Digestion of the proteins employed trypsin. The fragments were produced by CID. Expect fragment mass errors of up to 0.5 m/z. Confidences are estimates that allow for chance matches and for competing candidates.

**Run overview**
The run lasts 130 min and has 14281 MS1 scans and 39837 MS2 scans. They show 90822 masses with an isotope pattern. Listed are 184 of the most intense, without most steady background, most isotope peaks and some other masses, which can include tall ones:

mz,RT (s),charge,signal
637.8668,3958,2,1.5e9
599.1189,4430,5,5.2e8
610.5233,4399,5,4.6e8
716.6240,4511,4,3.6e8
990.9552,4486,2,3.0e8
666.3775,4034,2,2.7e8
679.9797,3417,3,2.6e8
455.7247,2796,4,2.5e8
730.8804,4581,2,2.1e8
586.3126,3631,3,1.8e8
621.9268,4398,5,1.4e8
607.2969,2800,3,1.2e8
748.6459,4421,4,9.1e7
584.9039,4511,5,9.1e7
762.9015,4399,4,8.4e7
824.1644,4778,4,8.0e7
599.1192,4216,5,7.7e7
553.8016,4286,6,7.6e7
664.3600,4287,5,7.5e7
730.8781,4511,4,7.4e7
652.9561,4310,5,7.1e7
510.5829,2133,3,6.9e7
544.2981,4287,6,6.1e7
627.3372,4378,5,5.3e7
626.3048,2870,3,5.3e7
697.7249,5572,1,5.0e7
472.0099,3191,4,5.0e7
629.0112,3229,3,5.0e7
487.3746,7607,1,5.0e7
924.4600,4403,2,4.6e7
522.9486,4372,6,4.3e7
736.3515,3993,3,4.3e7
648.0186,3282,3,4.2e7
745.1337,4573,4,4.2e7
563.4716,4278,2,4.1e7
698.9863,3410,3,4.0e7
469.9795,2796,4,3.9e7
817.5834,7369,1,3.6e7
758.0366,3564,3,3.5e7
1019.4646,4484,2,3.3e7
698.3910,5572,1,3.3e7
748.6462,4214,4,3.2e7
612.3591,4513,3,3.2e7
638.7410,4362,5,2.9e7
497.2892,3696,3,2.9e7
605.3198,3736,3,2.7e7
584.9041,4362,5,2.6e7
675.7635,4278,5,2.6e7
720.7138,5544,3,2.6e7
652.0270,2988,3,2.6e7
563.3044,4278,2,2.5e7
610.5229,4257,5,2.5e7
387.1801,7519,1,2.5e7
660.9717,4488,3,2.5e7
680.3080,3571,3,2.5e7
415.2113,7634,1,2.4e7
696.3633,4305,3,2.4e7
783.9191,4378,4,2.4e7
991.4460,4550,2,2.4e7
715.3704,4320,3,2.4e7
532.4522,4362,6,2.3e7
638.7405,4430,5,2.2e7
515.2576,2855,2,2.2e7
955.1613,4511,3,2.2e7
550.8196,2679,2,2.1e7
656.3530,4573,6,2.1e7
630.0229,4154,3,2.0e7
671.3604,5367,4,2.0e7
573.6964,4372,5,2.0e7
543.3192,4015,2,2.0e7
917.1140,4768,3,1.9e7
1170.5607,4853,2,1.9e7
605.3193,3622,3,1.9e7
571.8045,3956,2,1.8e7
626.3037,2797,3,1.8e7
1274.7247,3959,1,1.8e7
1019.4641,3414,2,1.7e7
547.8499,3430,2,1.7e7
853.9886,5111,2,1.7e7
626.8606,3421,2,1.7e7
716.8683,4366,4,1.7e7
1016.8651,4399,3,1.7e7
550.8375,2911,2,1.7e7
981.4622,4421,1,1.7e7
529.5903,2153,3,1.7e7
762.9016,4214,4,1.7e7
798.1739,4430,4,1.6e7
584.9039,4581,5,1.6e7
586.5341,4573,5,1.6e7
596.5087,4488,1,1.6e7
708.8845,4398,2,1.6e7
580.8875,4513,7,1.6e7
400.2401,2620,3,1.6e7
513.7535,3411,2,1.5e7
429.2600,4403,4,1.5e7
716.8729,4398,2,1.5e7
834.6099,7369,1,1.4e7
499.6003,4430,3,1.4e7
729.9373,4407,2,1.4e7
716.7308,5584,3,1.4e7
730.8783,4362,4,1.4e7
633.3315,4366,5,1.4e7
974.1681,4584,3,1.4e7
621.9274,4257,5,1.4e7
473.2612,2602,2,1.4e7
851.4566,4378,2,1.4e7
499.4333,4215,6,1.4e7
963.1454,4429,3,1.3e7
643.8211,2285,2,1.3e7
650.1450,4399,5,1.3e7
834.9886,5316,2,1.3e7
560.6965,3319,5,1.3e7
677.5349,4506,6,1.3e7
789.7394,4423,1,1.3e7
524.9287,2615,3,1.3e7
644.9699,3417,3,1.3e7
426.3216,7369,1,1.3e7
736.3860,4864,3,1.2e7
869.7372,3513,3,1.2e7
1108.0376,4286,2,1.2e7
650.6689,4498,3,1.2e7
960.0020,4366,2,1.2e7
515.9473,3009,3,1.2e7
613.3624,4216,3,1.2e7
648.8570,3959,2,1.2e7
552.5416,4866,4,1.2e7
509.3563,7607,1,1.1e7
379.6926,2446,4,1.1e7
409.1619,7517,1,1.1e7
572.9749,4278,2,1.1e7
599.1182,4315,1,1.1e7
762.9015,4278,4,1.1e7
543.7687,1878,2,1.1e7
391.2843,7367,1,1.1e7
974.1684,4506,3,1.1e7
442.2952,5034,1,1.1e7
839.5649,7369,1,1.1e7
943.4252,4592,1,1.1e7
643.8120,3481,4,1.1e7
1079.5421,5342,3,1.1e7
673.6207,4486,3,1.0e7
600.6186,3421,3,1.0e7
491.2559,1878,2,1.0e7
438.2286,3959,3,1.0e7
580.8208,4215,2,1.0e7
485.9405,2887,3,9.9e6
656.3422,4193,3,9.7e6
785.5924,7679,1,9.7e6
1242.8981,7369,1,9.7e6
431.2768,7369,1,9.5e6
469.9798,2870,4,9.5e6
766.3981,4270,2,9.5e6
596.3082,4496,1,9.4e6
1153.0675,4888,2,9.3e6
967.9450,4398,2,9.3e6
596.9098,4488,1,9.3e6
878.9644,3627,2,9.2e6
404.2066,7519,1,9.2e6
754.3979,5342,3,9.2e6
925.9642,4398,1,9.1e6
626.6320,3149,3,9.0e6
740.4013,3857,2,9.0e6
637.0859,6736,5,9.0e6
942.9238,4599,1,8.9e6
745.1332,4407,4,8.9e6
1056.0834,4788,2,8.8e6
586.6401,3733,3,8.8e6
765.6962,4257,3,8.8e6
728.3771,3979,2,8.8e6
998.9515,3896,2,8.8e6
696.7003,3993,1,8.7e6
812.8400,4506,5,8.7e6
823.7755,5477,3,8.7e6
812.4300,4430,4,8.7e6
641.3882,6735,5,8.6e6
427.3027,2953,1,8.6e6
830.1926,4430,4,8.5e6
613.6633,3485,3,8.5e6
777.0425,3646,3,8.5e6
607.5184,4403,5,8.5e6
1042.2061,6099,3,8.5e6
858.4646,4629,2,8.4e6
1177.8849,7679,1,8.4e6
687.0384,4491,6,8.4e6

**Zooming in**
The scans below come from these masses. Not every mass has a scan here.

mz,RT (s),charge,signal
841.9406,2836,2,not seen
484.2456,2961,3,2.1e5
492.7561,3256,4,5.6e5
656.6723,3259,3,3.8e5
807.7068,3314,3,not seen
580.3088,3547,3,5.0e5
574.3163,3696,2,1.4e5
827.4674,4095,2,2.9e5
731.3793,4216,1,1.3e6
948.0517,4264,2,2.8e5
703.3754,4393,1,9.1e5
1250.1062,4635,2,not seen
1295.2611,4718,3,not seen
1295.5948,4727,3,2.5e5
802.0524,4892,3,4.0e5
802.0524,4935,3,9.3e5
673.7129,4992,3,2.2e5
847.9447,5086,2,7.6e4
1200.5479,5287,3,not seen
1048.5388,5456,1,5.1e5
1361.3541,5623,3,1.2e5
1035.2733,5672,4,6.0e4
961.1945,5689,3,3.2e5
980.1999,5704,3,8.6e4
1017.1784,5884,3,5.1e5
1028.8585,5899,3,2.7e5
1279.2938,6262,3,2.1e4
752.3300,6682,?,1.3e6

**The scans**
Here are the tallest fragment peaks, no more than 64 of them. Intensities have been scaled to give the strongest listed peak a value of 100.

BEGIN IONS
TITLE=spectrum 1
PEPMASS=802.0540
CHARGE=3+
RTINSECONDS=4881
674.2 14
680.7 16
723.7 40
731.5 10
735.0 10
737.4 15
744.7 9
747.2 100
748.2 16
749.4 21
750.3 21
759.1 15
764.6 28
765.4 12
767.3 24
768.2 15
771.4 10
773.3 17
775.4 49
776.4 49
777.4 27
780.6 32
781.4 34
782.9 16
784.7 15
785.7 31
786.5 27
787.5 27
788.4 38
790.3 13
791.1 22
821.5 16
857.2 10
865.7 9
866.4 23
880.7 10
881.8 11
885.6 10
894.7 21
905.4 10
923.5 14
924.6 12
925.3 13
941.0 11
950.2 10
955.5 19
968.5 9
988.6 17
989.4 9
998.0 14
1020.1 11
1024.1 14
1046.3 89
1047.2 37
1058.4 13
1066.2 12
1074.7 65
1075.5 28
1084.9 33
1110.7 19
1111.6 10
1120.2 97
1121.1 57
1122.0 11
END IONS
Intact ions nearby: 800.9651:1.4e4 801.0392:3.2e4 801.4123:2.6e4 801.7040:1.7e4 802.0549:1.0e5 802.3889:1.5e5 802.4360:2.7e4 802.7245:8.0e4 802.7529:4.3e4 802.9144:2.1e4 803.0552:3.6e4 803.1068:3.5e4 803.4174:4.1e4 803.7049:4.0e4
Sequences that fit:
1. ARGEELDEDLFLQLTGGH[+57.0215]EAF	very low
Identified fragments: {"y6": 674.2, "b19^3": 723.7, "b20^3": 747.2, "b13^2": 759.1, "b7": 771.4, "y7": 775.4, "b16^2": 894.7, "b18^2": 1020.1, "b19^2": 1084.9, "b20^2": 1120.2}

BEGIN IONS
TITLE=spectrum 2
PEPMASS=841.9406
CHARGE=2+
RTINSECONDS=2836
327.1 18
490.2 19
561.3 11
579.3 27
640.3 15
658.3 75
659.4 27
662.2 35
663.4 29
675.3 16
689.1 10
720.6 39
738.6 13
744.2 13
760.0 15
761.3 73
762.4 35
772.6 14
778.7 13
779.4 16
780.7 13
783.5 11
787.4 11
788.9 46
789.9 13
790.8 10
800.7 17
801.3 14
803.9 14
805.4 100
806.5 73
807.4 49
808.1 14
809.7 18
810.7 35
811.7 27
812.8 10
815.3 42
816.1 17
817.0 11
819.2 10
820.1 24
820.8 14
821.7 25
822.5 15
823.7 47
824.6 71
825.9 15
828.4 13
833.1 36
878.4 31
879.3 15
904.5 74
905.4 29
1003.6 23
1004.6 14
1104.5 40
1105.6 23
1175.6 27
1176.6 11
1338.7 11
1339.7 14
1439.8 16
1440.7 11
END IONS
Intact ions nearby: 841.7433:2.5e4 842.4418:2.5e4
Sequences that fit:
1. [+57.0215]-SVTYATVVFPGGDKGK	moderate
Identified fragments: {"b3-H2O": 327.1, "b4-H2O": 490.2, "y6 or b5-H2O": 561.3, "b5": 579.3, "y7-H2O": 640.3, "y7": 658.3, "y7+i": 659.4, "b6-H2O": 662.2, "y14^2": 720.6, "b7-H2O": 761.3, "b7-H2O+i": 762.4, "b7": 779.4, "y8-H2O": 787.4, "y8": 805.4, "prec-H2O^2": 833.1, "b8": 878.4, "b8+i": 879.3, "y9": 904.5, "y9+i": 905.4, "y10": 1003.6, "y10+i": 1004.6, "y11": 1104.5, "y11+i": 1105.6, "y12": 1175.6, "y12+i": 1176.6, "y13": 1338.7, "y14": 1439.8, "y14+i": 1440.7}

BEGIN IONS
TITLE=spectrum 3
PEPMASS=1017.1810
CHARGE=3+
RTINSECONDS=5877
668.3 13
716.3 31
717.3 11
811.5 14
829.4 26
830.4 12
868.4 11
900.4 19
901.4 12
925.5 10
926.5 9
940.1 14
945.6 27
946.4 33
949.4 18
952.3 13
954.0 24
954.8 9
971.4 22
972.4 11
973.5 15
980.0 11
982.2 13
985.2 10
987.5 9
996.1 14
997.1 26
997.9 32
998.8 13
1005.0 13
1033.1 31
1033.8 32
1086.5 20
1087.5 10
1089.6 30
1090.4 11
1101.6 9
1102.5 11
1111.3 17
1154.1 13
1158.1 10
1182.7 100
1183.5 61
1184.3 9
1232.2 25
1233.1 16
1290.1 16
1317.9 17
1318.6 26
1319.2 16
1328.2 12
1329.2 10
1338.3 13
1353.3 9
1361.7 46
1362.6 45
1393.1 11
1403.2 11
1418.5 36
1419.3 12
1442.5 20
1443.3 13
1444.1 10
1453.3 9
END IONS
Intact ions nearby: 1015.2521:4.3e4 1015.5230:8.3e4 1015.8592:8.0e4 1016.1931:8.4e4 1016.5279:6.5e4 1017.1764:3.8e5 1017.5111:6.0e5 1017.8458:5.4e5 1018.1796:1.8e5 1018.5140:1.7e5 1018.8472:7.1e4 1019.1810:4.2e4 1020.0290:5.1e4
Sequences that fit:
1. LTLSGDVGELASGDLGLDDLDAALNNLEVK with a sodium ion in place of a proton (+21.982 Da); the site is not settled	high
Identified fragments: {"b7-H2O": 668.3, "y6": 716.3, "y6+i": 717.3, "y7": 829.4, "y7+i": 830.4, "b18^2": 868.4, "y8": 900.4, "y8+i": 901.4, "y17^2": 925.5, "y18^2": 954.0, "y9": 971.4, "y9+i": 972.4, "b20-H2O^2": 973.5, "y19^2": 997.9, "y20^2": 1033.1, "y10": 1086.5, "y10+i": 1087.5, "y21^2": 1089.6, "y22^2": 1154.1, "y23^2": 1182.7, "y24^2": 1232.2, "y26^2": 1318.6, "b27^2": 1338.3, "y27^2": 1361.7, "y28^2": 1418.5}

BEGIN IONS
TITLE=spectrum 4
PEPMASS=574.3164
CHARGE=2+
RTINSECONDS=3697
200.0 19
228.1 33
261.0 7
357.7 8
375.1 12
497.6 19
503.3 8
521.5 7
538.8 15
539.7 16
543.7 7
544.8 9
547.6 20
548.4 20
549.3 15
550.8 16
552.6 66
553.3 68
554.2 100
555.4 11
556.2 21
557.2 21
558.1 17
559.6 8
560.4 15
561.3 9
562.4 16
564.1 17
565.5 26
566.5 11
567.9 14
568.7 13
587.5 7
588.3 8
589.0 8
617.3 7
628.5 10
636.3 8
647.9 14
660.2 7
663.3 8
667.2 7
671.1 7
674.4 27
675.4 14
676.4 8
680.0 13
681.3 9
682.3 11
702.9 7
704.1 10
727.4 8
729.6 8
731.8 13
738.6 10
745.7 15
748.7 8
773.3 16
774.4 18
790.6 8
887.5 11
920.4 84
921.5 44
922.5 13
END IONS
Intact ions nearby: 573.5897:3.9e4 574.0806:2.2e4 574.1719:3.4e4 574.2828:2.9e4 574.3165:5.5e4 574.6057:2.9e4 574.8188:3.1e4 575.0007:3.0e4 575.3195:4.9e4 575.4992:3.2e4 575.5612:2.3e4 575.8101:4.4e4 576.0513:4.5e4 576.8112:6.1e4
Sequences that fit:
1. [+57.0215]-VAFVNWINK	moderate
Identified fragments: {"a2": 200.0, "b2": 228.1, "y2": 261.0, "b3": 375.1, "y4": 560.4, "prec-H2O^2": 565.5, "b5": 588.3, "y5": 674.4, "y5+i": 675.4, "y6": 773.3, "b6": 774.4, "b7": 887.5, "y7": 920.4, "y7+i": 921.5}

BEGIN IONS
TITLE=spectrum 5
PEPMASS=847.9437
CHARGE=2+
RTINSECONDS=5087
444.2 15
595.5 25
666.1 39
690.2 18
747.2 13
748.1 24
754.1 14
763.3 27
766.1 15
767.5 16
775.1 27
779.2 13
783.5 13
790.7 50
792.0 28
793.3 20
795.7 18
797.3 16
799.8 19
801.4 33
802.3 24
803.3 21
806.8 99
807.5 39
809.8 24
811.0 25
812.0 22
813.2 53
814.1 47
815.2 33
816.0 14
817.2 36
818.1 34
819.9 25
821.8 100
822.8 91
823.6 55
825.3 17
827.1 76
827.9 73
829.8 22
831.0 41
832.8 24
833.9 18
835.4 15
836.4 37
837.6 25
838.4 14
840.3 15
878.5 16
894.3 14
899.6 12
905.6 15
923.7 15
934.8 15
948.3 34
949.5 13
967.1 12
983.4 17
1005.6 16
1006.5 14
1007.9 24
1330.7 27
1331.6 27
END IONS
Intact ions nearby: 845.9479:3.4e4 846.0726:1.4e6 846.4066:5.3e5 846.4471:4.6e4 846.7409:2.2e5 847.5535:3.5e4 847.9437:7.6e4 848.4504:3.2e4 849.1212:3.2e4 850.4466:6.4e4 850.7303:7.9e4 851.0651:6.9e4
Sequences that fit:
1. [+57.0215]-SGYPDIGFPLFPLSK	very low
Identified fragments: {"y4 or b4-H2O": 444.2, "y12^2": 666.1, "b6": 690.2, "b7": 747.2, "y7": 801.4, "b8": 894.3, "y8": 948.3, "y9": 1005.6, "y12": 1330.7}

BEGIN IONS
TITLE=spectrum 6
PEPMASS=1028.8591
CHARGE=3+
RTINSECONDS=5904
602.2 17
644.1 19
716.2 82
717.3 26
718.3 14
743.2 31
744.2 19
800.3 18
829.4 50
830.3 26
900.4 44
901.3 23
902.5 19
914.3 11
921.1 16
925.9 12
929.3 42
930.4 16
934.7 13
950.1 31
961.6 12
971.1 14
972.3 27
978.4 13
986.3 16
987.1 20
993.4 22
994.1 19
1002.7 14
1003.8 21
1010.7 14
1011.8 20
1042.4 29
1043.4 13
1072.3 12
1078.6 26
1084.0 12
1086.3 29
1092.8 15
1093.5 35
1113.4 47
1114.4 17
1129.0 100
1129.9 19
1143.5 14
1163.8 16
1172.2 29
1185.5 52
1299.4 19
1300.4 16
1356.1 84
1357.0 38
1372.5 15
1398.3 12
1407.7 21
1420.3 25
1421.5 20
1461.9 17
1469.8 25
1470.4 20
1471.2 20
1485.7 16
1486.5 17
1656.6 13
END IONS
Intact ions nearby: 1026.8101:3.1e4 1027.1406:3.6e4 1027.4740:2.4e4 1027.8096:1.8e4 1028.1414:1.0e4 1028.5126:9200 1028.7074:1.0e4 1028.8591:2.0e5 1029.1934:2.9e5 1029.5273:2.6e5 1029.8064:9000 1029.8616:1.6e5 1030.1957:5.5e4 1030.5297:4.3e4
Compared with scan 3, the neutral mass is about 35.03 Da heavier. Shared peaks include scan 3's y6, y7, y8 and y10. Moved by the same mass, divided by the ion's charge: that scan's b27^2 to 1356.1.
Sequences that fit:
1. [+57.0215]-LTLSGDVGELASGDLGLDDLDAALNNLEVK	moderate
Identified fragments: {"y5": 602.2, "b6": 644.1, "y6": 716.2, "y6+i": 717.3, "b7 or b15^2": 743.2, "b8 or y15^2": 800.3, "y7": 829.4, "y7+i": 830.3, "y8": 900.4, "y17^2": 914.3, "b9": 929.3, "b9+i": 930.4, "y19^2": 986.3, "b10": 1042.4, "b10+i": 1043.4, "y21^2": 1078.6, "b22-H2O^2": 1084.0, "y10": 1086.3, "b22^2": 1093.5, "b11": 1113.4, "b11+i": 1114.4, "b23^2": 1129.0, "b24^2": 1185.5, "b26^2": 1299.4, "b27^2": 1356.1, "b14": 1372.5, "b28^2": 1420.3, "b29^2": 1469.8, "b15": 1485.7, "b15+i": 1486.5}

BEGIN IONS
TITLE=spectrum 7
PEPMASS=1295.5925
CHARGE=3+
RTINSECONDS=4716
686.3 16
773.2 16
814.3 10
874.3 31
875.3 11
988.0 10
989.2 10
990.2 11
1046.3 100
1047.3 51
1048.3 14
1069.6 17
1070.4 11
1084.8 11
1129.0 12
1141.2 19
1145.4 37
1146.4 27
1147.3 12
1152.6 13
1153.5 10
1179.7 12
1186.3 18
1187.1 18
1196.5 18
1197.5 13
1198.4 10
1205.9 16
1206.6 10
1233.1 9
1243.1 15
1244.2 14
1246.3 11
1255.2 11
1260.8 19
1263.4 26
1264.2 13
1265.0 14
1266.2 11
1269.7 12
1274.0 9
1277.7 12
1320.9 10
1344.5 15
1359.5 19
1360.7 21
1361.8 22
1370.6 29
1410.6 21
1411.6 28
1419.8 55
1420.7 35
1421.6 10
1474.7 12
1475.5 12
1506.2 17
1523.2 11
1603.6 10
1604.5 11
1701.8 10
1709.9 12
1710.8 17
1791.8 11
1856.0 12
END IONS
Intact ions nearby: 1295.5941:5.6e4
Sequences that fit:
1. TPEELSAIKQ[+0.9840]VYEEEYGSNLEDDVVGDTSGYYQR	low
2. TPEELSAIKQVYEEEYGSNLEDDVVGDTSGYYQR via the M+1 peak	very low
A deamidated peptide is hard to tell from a heavier isotope of the unmodified one.
Identified fragments (top candidate): {"y5": 686.3, "y6": 773.2, "y7": 874.3, "y7+i": 875.3, "y18^2": 988.0, "y8": 989.2, "y9": 1046.3, "y9+i": 1047.3, "y19^2": 1069.6, "b19^2": 1084.8, "y10": 1145.4, "y10+i": 1146.4, "b21^2": 1205.9, "b22^2 or y22^2": 1263.4, "b23^2": 1320.9, "y23^2": 1344.5, "y12": 1359.5, "b12": 1360.7, "b24^2": 1370.6, "b25^2": 1419.8, "y13": 1474.7, "y13+i": 1475.5, "b27^2": 1506.2, "y14": 1603.6, "y14+i": 1604.5, "b32^2": 1791.8, "b33^2": 1856.0}

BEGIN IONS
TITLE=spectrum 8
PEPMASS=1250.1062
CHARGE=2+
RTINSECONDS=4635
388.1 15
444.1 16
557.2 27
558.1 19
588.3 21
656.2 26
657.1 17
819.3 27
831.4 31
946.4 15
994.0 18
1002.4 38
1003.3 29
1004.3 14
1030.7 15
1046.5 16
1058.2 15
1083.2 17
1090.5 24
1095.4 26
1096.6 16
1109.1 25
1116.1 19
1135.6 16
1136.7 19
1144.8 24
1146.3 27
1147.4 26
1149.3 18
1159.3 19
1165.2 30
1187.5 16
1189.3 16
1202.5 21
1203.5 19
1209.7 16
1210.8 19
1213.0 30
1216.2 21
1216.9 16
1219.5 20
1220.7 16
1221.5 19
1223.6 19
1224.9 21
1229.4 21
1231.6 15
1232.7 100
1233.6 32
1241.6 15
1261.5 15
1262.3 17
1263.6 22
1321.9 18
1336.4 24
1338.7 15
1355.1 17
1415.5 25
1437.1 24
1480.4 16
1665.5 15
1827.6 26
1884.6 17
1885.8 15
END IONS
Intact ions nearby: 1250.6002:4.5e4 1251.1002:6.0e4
Sequences that fit:
1. [+57.0215]-QQFLVYC[+57.0215]EIDGSGNGWTVLQK	very low
Identified fragments: {"y3": 388.1, "b3-NH3": 444.1, "b4-NH3": 557.2, "y5": 588.3, "b5-NH3": 656.2, "b6-NH3": 819.3, "y7": 831.4, "y9": 1002.4, "y9+i": 1003.3, "y11": 1146.3, "b9-NH3": 1221.5, "y12": 1261.5, "b10-NH3": 1336.4, "b12-NH3": 1480.4}

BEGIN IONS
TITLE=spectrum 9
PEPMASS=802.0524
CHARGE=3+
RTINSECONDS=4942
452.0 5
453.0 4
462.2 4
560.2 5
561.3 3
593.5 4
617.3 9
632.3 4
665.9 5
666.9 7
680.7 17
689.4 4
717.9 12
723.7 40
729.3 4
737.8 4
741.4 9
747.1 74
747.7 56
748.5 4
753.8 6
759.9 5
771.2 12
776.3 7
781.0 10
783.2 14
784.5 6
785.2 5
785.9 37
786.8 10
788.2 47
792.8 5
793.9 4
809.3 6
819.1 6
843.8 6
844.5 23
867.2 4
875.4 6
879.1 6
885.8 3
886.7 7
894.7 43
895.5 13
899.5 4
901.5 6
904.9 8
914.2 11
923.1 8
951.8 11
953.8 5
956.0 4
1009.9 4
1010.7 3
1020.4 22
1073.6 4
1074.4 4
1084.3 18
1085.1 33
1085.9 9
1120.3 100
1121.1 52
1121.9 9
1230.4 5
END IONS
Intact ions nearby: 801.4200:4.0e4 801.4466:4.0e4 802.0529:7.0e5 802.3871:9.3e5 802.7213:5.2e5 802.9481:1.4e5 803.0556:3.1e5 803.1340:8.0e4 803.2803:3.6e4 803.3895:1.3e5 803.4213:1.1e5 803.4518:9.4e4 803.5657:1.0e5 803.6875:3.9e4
Sequences that fit:
1. [+57.0215]-ARGEELDEDLFLQLTGGHEAF	moderate
Identified fragments: {"y5": 560.2, "b10^2": 593.5, "y6": 617.3, "b18^3": 680.7, "b12^2 or b19^3": 723.7, "b20^3": 747.1, "b15^2": 894.7, "b16-H2O^2": 914.2, "b16^2": 923.1, "b17^2": 951.8, "b18^2": 1020.4, "b19^2": 1084.3, "b20^2": 1120.3}

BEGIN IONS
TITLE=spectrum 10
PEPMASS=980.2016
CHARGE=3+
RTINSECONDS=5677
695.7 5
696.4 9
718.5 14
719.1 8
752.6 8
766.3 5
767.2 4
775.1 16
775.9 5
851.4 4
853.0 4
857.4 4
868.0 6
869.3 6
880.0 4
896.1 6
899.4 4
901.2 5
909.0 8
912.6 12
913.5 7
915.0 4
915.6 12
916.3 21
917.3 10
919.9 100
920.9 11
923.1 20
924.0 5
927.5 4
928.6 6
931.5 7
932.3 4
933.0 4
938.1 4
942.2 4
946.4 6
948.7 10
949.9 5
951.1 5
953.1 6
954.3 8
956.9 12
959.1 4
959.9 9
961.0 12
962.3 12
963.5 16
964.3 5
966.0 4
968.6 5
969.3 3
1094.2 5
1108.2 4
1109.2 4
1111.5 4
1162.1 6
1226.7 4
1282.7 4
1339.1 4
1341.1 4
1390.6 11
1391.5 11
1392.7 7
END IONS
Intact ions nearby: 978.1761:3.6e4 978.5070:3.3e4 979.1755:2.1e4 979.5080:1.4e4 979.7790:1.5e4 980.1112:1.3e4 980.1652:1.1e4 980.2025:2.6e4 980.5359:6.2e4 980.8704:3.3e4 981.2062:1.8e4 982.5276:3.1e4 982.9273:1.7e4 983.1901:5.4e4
Sequences that fit:
1. [+57.0215]-LAQKVPTANLENVLPLAEDFTEILSR	very low
Identified fragments: {"y6 or b13^2": 718.5, "y13^2": 752.6, "b14^2": 775.1, "b16^2": 880.0, "b17^2": 915.6, "y8-NH3 or b9-NH3": 963.5, "b23^2": 1282.7, "y12": 1390.6, "y12+i": 1391.5}

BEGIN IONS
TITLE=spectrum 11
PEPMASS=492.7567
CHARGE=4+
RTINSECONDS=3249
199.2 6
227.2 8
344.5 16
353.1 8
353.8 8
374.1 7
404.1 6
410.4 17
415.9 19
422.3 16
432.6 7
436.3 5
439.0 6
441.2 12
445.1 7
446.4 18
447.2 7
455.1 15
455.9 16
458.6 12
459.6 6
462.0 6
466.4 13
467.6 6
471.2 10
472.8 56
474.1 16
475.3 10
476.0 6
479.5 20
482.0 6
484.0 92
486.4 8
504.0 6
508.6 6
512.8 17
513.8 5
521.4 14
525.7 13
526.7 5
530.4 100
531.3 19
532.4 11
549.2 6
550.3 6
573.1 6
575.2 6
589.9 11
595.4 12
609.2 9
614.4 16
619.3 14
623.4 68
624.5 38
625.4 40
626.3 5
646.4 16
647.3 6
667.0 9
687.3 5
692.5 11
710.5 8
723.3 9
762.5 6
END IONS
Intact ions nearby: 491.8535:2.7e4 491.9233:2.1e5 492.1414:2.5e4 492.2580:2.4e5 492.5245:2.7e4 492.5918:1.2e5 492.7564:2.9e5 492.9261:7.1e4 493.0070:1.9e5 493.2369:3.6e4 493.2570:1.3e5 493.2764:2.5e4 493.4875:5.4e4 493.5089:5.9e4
Sequences that fit:
1. LGHLQSSWDTLREAAAGR	very high
Identified fragments: {"y4": 374.1, "y8^2": 422.3, "b8^2": 455.1, "y9^2": 472.8, "y13^3": 474.1, "b9^2": 512.8, "y10-H2O^2 or a5": 521.4, "y10^2": 530.4, "b5": 549.2, "b6-NH3 or y17^3": 619.3, "y11^2": 623.4, "y12^2": 667.0, "y13^2": 710.5, "b7": 723.3, "b13^2": 762.5}

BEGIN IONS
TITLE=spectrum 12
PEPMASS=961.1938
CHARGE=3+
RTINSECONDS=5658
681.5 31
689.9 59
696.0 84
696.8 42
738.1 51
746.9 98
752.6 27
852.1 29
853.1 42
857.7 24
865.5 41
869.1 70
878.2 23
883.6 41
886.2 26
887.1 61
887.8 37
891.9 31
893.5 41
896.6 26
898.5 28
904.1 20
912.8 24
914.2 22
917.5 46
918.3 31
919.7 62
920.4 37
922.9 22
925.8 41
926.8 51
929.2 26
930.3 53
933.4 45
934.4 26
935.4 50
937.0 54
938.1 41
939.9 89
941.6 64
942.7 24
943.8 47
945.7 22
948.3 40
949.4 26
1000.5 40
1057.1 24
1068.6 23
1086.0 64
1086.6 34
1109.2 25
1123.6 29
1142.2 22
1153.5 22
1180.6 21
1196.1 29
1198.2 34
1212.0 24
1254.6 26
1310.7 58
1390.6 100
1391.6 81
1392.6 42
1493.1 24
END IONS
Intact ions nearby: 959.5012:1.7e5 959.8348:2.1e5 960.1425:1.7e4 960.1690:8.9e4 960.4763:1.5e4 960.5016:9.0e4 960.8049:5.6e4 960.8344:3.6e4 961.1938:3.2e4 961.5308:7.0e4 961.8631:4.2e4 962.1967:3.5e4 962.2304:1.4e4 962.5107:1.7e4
Sequences that fit:
1. LAQKVPTANLENVLPLAEDFTEILSR	high
Identified fragments: {"b13^2": 689.9, "b14^2": 746.9, "y13^2": 752.6, "y7": 865.5, "b17^2": 887.1, "y9": 1109.2, "y10": 1180.6, "y22-H2O^2": 1212.0, "b23^2": 1254.6, "b24^2": 1310.7, "y12": 1390.6, "y12+i": 1391.6}

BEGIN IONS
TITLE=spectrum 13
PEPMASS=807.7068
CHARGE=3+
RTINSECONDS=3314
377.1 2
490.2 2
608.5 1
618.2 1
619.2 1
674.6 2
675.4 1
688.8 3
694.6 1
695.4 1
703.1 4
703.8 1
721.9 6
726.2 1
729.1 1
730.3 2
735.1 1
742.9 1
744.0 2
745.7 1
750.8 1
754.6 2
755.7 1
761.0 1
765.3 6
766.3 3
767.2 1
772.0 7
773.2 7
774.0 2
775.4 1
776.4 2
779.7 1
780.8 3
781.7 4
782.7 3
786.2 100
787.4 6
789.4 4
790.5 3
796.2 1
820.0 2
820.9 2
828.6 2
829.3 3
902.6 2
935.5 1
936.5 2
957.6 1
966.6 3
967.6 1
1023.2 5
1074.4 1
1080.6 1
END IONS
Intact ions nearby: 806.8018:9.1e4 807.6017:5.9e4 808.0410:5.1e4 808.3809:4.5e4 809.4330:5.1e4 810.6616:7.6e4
Sequences that fit:
1. ATNYNRGDQSTDYGIFQIN[+0.9840]SR	low
Identified fragments: {"y4": 490.2, "b15-H2O^2": 820.0, "b17^2": 966.6, "b18^2": 1023.2}

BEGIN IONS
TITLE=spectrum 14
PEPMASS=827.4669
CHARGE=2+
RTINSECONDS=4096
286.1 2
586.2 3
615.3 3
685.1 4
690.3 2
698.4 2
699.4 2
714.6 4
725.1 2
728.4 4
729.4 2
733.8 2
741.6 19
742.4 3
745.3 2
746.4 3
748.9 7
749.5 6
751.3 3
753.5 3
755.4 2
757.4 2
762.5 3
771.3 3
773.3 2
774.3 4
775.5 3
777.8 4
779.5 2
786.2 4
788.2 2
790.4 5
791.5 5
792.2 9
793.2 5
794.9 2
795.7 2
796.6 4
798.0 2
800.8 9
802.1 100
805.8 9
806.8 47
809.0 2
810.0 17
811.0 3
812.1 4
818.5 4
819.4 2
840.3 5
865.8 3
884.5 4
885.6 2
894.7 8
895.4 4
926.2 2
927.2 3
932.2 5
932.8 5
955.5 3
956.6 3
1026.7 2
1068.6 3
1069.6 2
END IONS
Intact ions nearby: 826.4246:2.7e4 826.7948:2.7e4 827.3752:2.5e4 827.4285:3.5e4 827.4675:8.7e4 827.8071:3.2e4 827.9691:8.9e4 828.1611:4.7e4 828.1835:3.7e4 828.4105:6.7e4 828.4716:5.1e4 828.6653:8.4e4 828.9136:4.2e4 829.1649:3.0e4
Sequences that fit:
1. [+57.0215]-DLGQDLAGVIAIQRK	moderate
2. D[+57.0215]LGQDLAGVIAIQRK	very low
These differ only in where the modification sits.
Identified fragments (top candidate): {"b5": 586.2, "y5": 615.3, "y6": 728.4, "y6+i": 729.4, "y14^2": 741.6, "y8": 884.5, "y8+i": 885.6, "y9": 955.5, "y10": 1068.6, "y10+i": 1069.6}

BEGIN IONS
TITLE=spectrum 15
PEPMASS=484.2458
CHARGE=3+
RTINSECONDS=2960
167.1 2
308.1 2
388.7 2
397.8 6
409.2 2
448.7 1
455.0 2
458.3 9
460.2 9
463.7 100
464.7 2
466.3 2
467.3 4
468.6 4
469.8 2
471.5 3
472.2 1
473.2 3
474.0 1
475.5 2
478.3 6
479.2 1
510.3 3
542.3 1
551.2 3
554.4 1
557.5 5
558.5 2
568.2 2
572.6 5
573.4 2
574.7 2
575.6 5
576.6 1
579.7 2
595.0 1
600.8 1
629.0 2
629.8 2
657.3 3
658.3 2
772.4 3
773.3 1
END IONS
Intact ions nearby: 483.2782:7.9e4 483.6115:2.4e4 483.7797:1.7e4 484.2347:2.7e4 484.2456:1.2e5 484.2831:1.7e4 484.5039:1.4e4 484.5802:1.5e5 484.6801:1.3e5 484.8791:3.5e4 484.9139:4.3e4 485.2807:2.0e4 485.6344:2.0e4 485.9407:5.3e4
Sequences that fit:
1. [+57.0215]-HIGWKDFTAYR	low
2. H[+57.0215]IGWKDFTAYR	very low
These differ only in where the modification sits.
Identified fragments (top candidate): {"b6^2": 397.8, "b7^2": 471.5, "y4": 510.3, "b4": 551.2, "b9^2": 557.5, "y10^2": 629.0, "y5": 657.3, "y5+i": 658.3, "y6": 772.4, "y6+i": 773.3}

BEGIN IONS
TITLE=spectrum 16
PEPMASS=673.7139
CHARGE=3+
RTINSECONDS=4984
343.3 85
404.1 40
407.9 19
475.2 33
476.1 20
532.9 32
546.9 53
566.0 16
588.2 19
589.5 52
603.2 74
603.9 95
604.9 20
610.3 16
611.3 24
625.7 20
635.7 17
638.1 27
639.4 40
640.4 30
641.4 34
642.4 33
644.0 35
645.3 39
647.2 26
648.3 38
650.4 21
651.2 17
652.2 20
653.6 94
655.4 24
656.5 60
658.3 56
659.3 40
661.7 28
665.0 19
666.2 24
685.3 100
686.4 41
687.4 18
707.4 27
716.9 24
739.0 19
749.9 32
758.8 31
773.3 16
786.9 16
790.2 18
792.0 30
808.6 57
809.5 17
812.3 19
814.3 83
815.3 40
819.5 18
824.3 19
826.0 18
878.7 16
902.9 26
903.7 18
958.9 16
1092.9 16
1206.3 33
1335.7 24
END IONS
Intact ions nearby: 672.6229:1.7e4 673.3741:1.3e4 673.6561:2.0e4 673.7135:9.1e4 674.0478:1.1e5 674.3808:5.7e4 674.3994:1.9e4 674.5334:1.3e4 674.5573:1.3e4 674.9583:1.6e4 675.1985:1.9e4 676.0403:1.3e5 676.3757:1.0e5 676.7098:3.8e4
Sequences that fit:
1. LTAVQEISHLIEPLASAAR	very high
Identified fragments: {"y7^2": 343.3, "y4": 404.1, "y8^2": 407.9, "y5": 475.2, "b10^2": 546.9, "y6": 588.2, "y11^2": 589.5, "b11^2": 603.2, "y7": 685.3, "y7+i": 686.4, "b13-H2O^2": 707.4, "b13^2": 716.9, "b14^2": 773.3, "b15^2": 808.6, "y8": 814.3, "y8+i": 815.3, "b8-H2O": 824.3, "y17^2": 902.9}

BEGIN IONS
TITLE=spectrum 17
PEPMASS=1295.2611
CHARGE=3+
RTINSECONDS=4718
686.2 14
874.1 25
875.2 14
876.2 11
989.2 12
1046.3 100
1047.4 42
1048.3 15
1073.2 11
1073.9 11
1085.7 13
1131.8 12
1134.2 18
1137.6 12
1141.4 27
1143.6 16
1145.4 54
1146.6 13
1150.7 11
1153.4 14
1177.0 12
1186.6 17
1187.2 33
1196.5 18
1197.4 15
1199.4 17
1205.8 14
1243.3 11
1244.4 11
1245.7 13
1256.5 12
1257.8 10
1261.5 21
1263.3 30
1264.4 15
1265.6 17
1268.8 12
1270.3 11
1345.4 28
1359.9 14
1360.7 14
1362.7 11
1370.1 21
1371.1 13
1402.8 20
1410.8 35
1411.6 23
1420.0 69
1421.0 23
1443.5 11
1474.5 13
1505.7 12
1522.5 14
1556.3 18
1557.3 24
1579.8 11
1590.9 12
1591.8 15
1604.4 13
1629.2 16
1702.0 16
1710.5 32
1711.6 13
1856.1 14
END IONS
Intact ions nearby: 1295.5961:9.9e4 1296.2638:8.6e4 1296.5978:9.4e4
Sequences that fit:
1. TPEELSAIKQVYEEEYGSNLEDDVVGDTSGYYQR	high
Identified fragments: {"y5": 686.2, "y7 or b15^2": 874.1, "y8": 989.2, "y9": 1046.3, "y9+i": 1047.4, "y20^2": 1134.2, "b20^2": 1141.4, "y10": 1145.4, "y10+i": 1146.6, "b11": 1196.5, "b11+i": 1197.4, "b21^2": 1205.8, "b22^2 or y22^2": 1263.3, "b24^2": 1370.1, "b25-H2O^2": 1410.8, "b25^2": 1420.0, "y13": 1474.5, "b27^2": 1505.7, "y26^2": 1522.5, "b28^2": 1556.3}

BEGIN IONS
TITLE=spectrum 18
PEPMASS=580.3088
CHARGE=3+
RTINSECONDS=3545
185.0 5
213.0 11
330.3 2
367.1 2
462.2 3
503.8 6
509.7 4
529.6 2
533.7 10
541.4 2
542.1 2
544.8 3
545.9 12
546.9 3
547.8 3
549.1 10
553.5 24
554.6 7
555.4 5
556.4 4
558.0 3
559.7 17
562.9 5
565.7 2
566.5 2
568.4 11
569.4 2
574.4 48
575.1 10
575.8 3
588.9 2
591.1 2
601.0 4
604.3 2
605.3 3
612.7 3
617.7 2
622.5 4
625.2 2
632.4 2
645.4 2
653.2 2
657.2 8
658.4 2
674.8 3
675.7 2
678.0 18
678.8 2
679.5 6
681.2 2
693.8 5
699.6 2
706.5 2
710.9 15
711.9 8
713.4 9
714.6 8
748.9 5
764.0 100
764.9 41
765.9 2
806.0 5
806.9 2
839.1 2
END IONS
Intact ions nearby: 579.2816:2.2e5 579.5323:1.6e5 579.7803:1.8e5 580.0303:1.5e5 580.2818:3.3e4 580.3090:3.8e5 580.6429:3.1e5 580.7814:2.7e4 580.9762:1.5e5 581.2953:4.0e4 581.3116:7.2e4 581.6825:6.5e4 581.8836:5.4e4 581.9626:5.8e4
Sequences that fit:
1. [+57.0215]-QKLEHAKEITEEAR	moderate
2. QK[+57.0215]LEHAKEITEEAR	very low
These differ only in where the modification sits.
Identified fragments (top candidate): {"prec-H2O^3": 574.4, "y11^2": 657.2, "y12^2": 713.4, "b6": 764.0, "b6+i": 764.9}

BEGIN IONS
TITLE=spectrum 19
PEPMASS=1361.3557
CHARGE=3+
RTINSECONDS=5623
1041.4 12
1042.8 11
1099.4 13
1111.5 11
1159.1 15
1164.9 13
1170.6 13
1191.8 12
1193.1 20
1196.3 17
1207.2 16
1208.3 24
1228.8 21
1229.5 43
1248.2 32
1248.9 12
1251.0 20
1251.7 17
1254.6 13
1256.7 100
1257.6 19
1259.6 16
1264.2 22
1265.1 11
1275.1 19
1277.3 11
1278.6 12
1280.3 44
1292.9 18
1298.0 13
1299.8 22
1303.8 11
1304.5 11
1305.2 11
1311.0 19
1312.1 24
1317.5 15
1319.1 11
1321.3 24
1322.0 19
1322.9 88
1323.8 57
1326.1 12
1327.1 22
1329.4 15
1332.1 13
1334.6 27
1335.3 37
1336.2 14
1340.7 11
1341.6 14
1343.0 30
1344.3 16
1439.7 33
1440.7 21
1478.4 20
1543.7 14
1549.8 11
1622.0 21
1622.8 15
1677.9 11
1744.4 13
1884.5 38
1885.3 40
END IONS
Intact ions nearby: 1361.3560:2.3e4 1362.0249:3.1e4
Sequences that fit: no reliable match

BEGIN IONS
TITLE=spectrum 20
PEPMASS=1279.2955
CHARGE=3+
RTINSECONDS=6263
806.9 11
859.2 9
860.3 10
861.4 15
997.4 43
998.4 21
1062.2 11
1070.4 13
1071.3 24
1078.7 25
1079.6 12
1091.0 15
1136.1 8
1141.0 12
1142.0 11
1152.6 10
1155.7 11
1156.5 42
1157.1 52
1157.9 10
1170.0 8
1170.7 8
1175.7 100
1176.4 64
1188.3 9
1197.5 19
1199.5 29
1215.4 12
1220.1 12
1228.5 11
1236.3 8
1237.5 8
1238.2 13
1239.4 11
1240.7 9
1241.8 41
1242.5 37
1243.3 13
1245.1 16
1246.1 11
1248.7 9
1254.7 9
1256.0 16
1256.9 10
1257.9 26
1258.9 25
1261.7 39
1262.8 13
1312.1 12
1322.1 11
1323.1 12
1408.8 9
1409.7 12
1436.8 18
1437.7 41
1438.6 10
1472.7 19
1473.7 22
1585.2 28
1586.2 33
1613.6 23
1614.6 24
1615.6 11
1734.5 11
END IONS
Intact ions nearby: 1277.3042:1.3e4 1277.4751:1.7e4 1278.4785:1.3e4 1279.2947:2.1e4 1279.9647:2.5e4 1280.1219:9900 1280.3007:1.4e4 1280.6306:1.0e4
Sequences that fit:
1. [+42.0106]-AGAAGPGSGPGAAGGDGDDSLYPIAVLIDELRNEDVQLR	low
Identified fragments: {"y17^2": 997.4, "y18^2 or b15": 1078.7, "y34^3": 1156.5, "y35^3 or b16-H2O": 1175.7, "y21^2": 1236.3, "y38^3": 1241.8, "y23^2": 1322.1, "y26^2": 1436.8, "y30^2": 1585.2, "y31^2": 1613.6}

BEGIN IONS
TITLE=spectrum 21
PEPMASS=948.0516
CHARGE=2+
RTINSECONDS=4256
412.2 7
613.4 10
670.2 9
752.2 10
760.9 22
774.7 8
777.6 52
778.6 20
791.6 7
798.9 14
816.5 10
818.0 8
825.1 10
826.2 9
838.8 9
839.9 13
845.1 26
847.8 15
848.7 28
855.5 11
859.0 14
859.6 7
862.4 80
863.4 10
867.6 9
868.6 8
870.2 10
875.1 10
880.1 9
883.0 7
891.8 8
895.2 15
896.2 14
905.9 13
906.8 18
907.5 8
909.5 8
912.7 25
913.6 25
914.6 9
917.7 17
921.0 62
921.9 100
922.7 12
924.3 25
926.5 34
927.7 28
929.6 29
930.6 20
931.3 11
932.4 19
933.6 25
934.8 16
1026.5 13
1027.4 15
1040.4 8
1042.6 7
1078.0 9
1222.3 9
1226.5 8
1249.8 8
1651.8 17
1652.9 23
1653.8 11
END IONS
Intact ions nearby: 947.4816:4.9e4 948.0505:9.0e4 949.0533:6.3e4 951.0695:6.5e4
Sequences that fit:
1. [+57.0215]-LQILSLRDNDLISLPK	very low
Identified fragments: {"b3": 412.2, "b10^2": 613.4, "y14^2": 798.9, "b14": 1651.8}

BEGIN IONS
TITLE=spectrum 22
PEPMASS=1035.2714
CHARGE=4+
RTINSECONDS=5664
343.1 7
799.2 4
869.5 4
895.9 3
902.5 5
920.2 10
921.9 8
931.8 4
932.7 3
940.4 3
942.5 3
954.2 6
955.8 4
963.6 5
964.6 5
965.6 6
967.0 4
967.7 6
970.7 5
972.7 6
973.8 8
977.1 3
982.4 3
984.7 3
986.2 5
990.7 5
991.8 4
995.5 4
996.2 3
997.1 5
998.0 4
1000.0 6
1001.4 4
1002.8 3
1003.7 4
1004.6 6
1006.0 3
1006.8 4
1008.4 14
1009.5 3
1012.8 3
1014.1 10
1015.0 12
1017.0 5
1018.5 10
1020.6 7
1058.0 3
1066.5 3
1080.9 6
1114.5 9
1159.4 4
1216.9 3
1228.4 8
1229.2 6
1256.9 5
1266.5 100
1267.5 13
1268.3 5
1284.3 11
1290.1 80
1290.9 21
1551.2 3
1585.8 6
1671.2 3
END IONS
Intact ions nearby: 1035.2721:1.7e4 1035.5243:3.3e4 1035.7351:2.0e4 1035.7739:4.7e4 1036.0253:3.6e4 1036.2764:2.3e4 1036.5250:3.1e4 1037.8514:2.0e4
Sequences that fit: unassigned

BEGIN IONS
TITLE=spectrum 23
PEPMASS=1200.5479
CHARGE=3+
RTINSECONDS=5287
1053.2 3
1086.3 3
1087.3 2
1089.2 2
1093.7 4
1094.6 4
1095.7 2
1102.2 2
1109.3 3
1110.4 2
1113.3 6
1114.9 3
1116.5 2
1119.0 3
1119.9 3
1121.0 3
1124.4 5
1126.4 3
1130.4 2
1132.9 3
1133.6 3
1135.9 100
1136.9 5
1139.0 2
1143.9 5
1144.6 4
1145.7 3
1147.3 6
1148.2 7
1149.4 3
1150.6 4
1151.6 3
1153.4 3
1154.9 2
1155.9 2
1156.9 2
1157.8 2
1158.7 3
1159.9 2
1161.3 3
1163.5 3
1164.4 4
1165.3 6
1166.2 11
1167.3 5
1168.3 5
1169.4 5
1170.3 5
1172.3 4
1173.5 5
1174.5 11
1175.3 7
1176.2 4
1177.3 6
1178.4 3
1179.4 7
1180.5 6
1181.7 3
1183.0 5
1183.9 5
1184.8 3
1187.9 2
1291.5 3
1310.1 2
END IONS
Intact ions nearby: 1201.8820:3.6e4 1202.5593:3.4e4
Sequences that fit: not identified

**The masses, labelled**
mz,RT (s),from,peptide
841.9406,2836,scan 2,[+57.0215]-SVTYATVVFPGGDKGK (uncertain)
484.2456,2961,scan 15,[+57.0215]-HIGWKDFTAYR (only a guess)
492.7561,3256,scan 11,LGHLQSSWDTLREAAAGR
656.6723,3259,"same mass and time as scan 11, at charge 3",LGHLQSSWDTLREAAAGR
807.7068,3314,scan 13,ATNYNRGDQSTDYGIFQIN[+0.9840]SR (uncertain)
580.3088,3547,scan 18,[+57.0215]-QKLEHAKEITEEAR (site uncertain)
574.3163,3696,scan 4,[+57.0215]-VAFVNWINK (uncertain)
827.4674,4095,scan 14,[+57.0215]-DLGQDLAGVIAIQRK (site uncertain)
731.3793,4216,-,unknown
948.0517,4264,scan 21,[+57.0215]-LQILSLRDNDLISLPK (only a guess)
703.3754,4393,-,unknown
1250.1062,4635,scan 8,[+57.0215]-QQFLVYC[+57.0215]EIDGSGNGWTVLQK (only a guess)
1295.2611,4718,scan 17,TPEELSAIKQVYEEEYGSNLEDDVVGDTSGYYQR
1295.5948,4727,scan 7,TPEELSAIKQ[+0.9840]VYEEEYGSNLEDDVVGDTSGYYQR (uncertain)
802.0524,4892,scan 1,ARGEELDEDLFLQLTGGH[+57.0215]EAF (only a guess)
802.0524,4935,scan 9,[+57.0215]-ARGEELDEDLFLQLTGGHEAF (uncertain)
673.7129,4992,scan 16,LTAVQEISHLIEPLASAAR
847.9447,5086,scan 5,[+57.0215]-SGYPDIGFPLFPLSK (only a guess)
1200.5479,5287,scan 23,unknown
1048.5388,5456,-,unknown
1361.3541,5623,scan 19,unknown
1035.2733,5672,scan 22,unknown
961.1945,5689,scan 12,LAQKVPTANLENVLPLAEDFTEILSR
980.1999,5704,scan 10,[+57.0215]-LAQKVPTANLENVLPLAEDFTEILSR (only a guess)
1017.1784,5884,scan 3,"LTLSGDVGELASGDLGLDDLDAALNNLEVK, carrying a sodium ion in place of a proton (+21.982 Da) at an undetermined site"
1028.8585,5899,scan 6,[+57.0215]-LTLSGDVGELASGDLGLDDLDAALNNLEVK (uncertain)
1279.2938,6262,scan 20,[+42.0106]-AGAAGPGSGPGAAGGDGDDSLYPIAVLIDELRNEDVQLR (uncertain)
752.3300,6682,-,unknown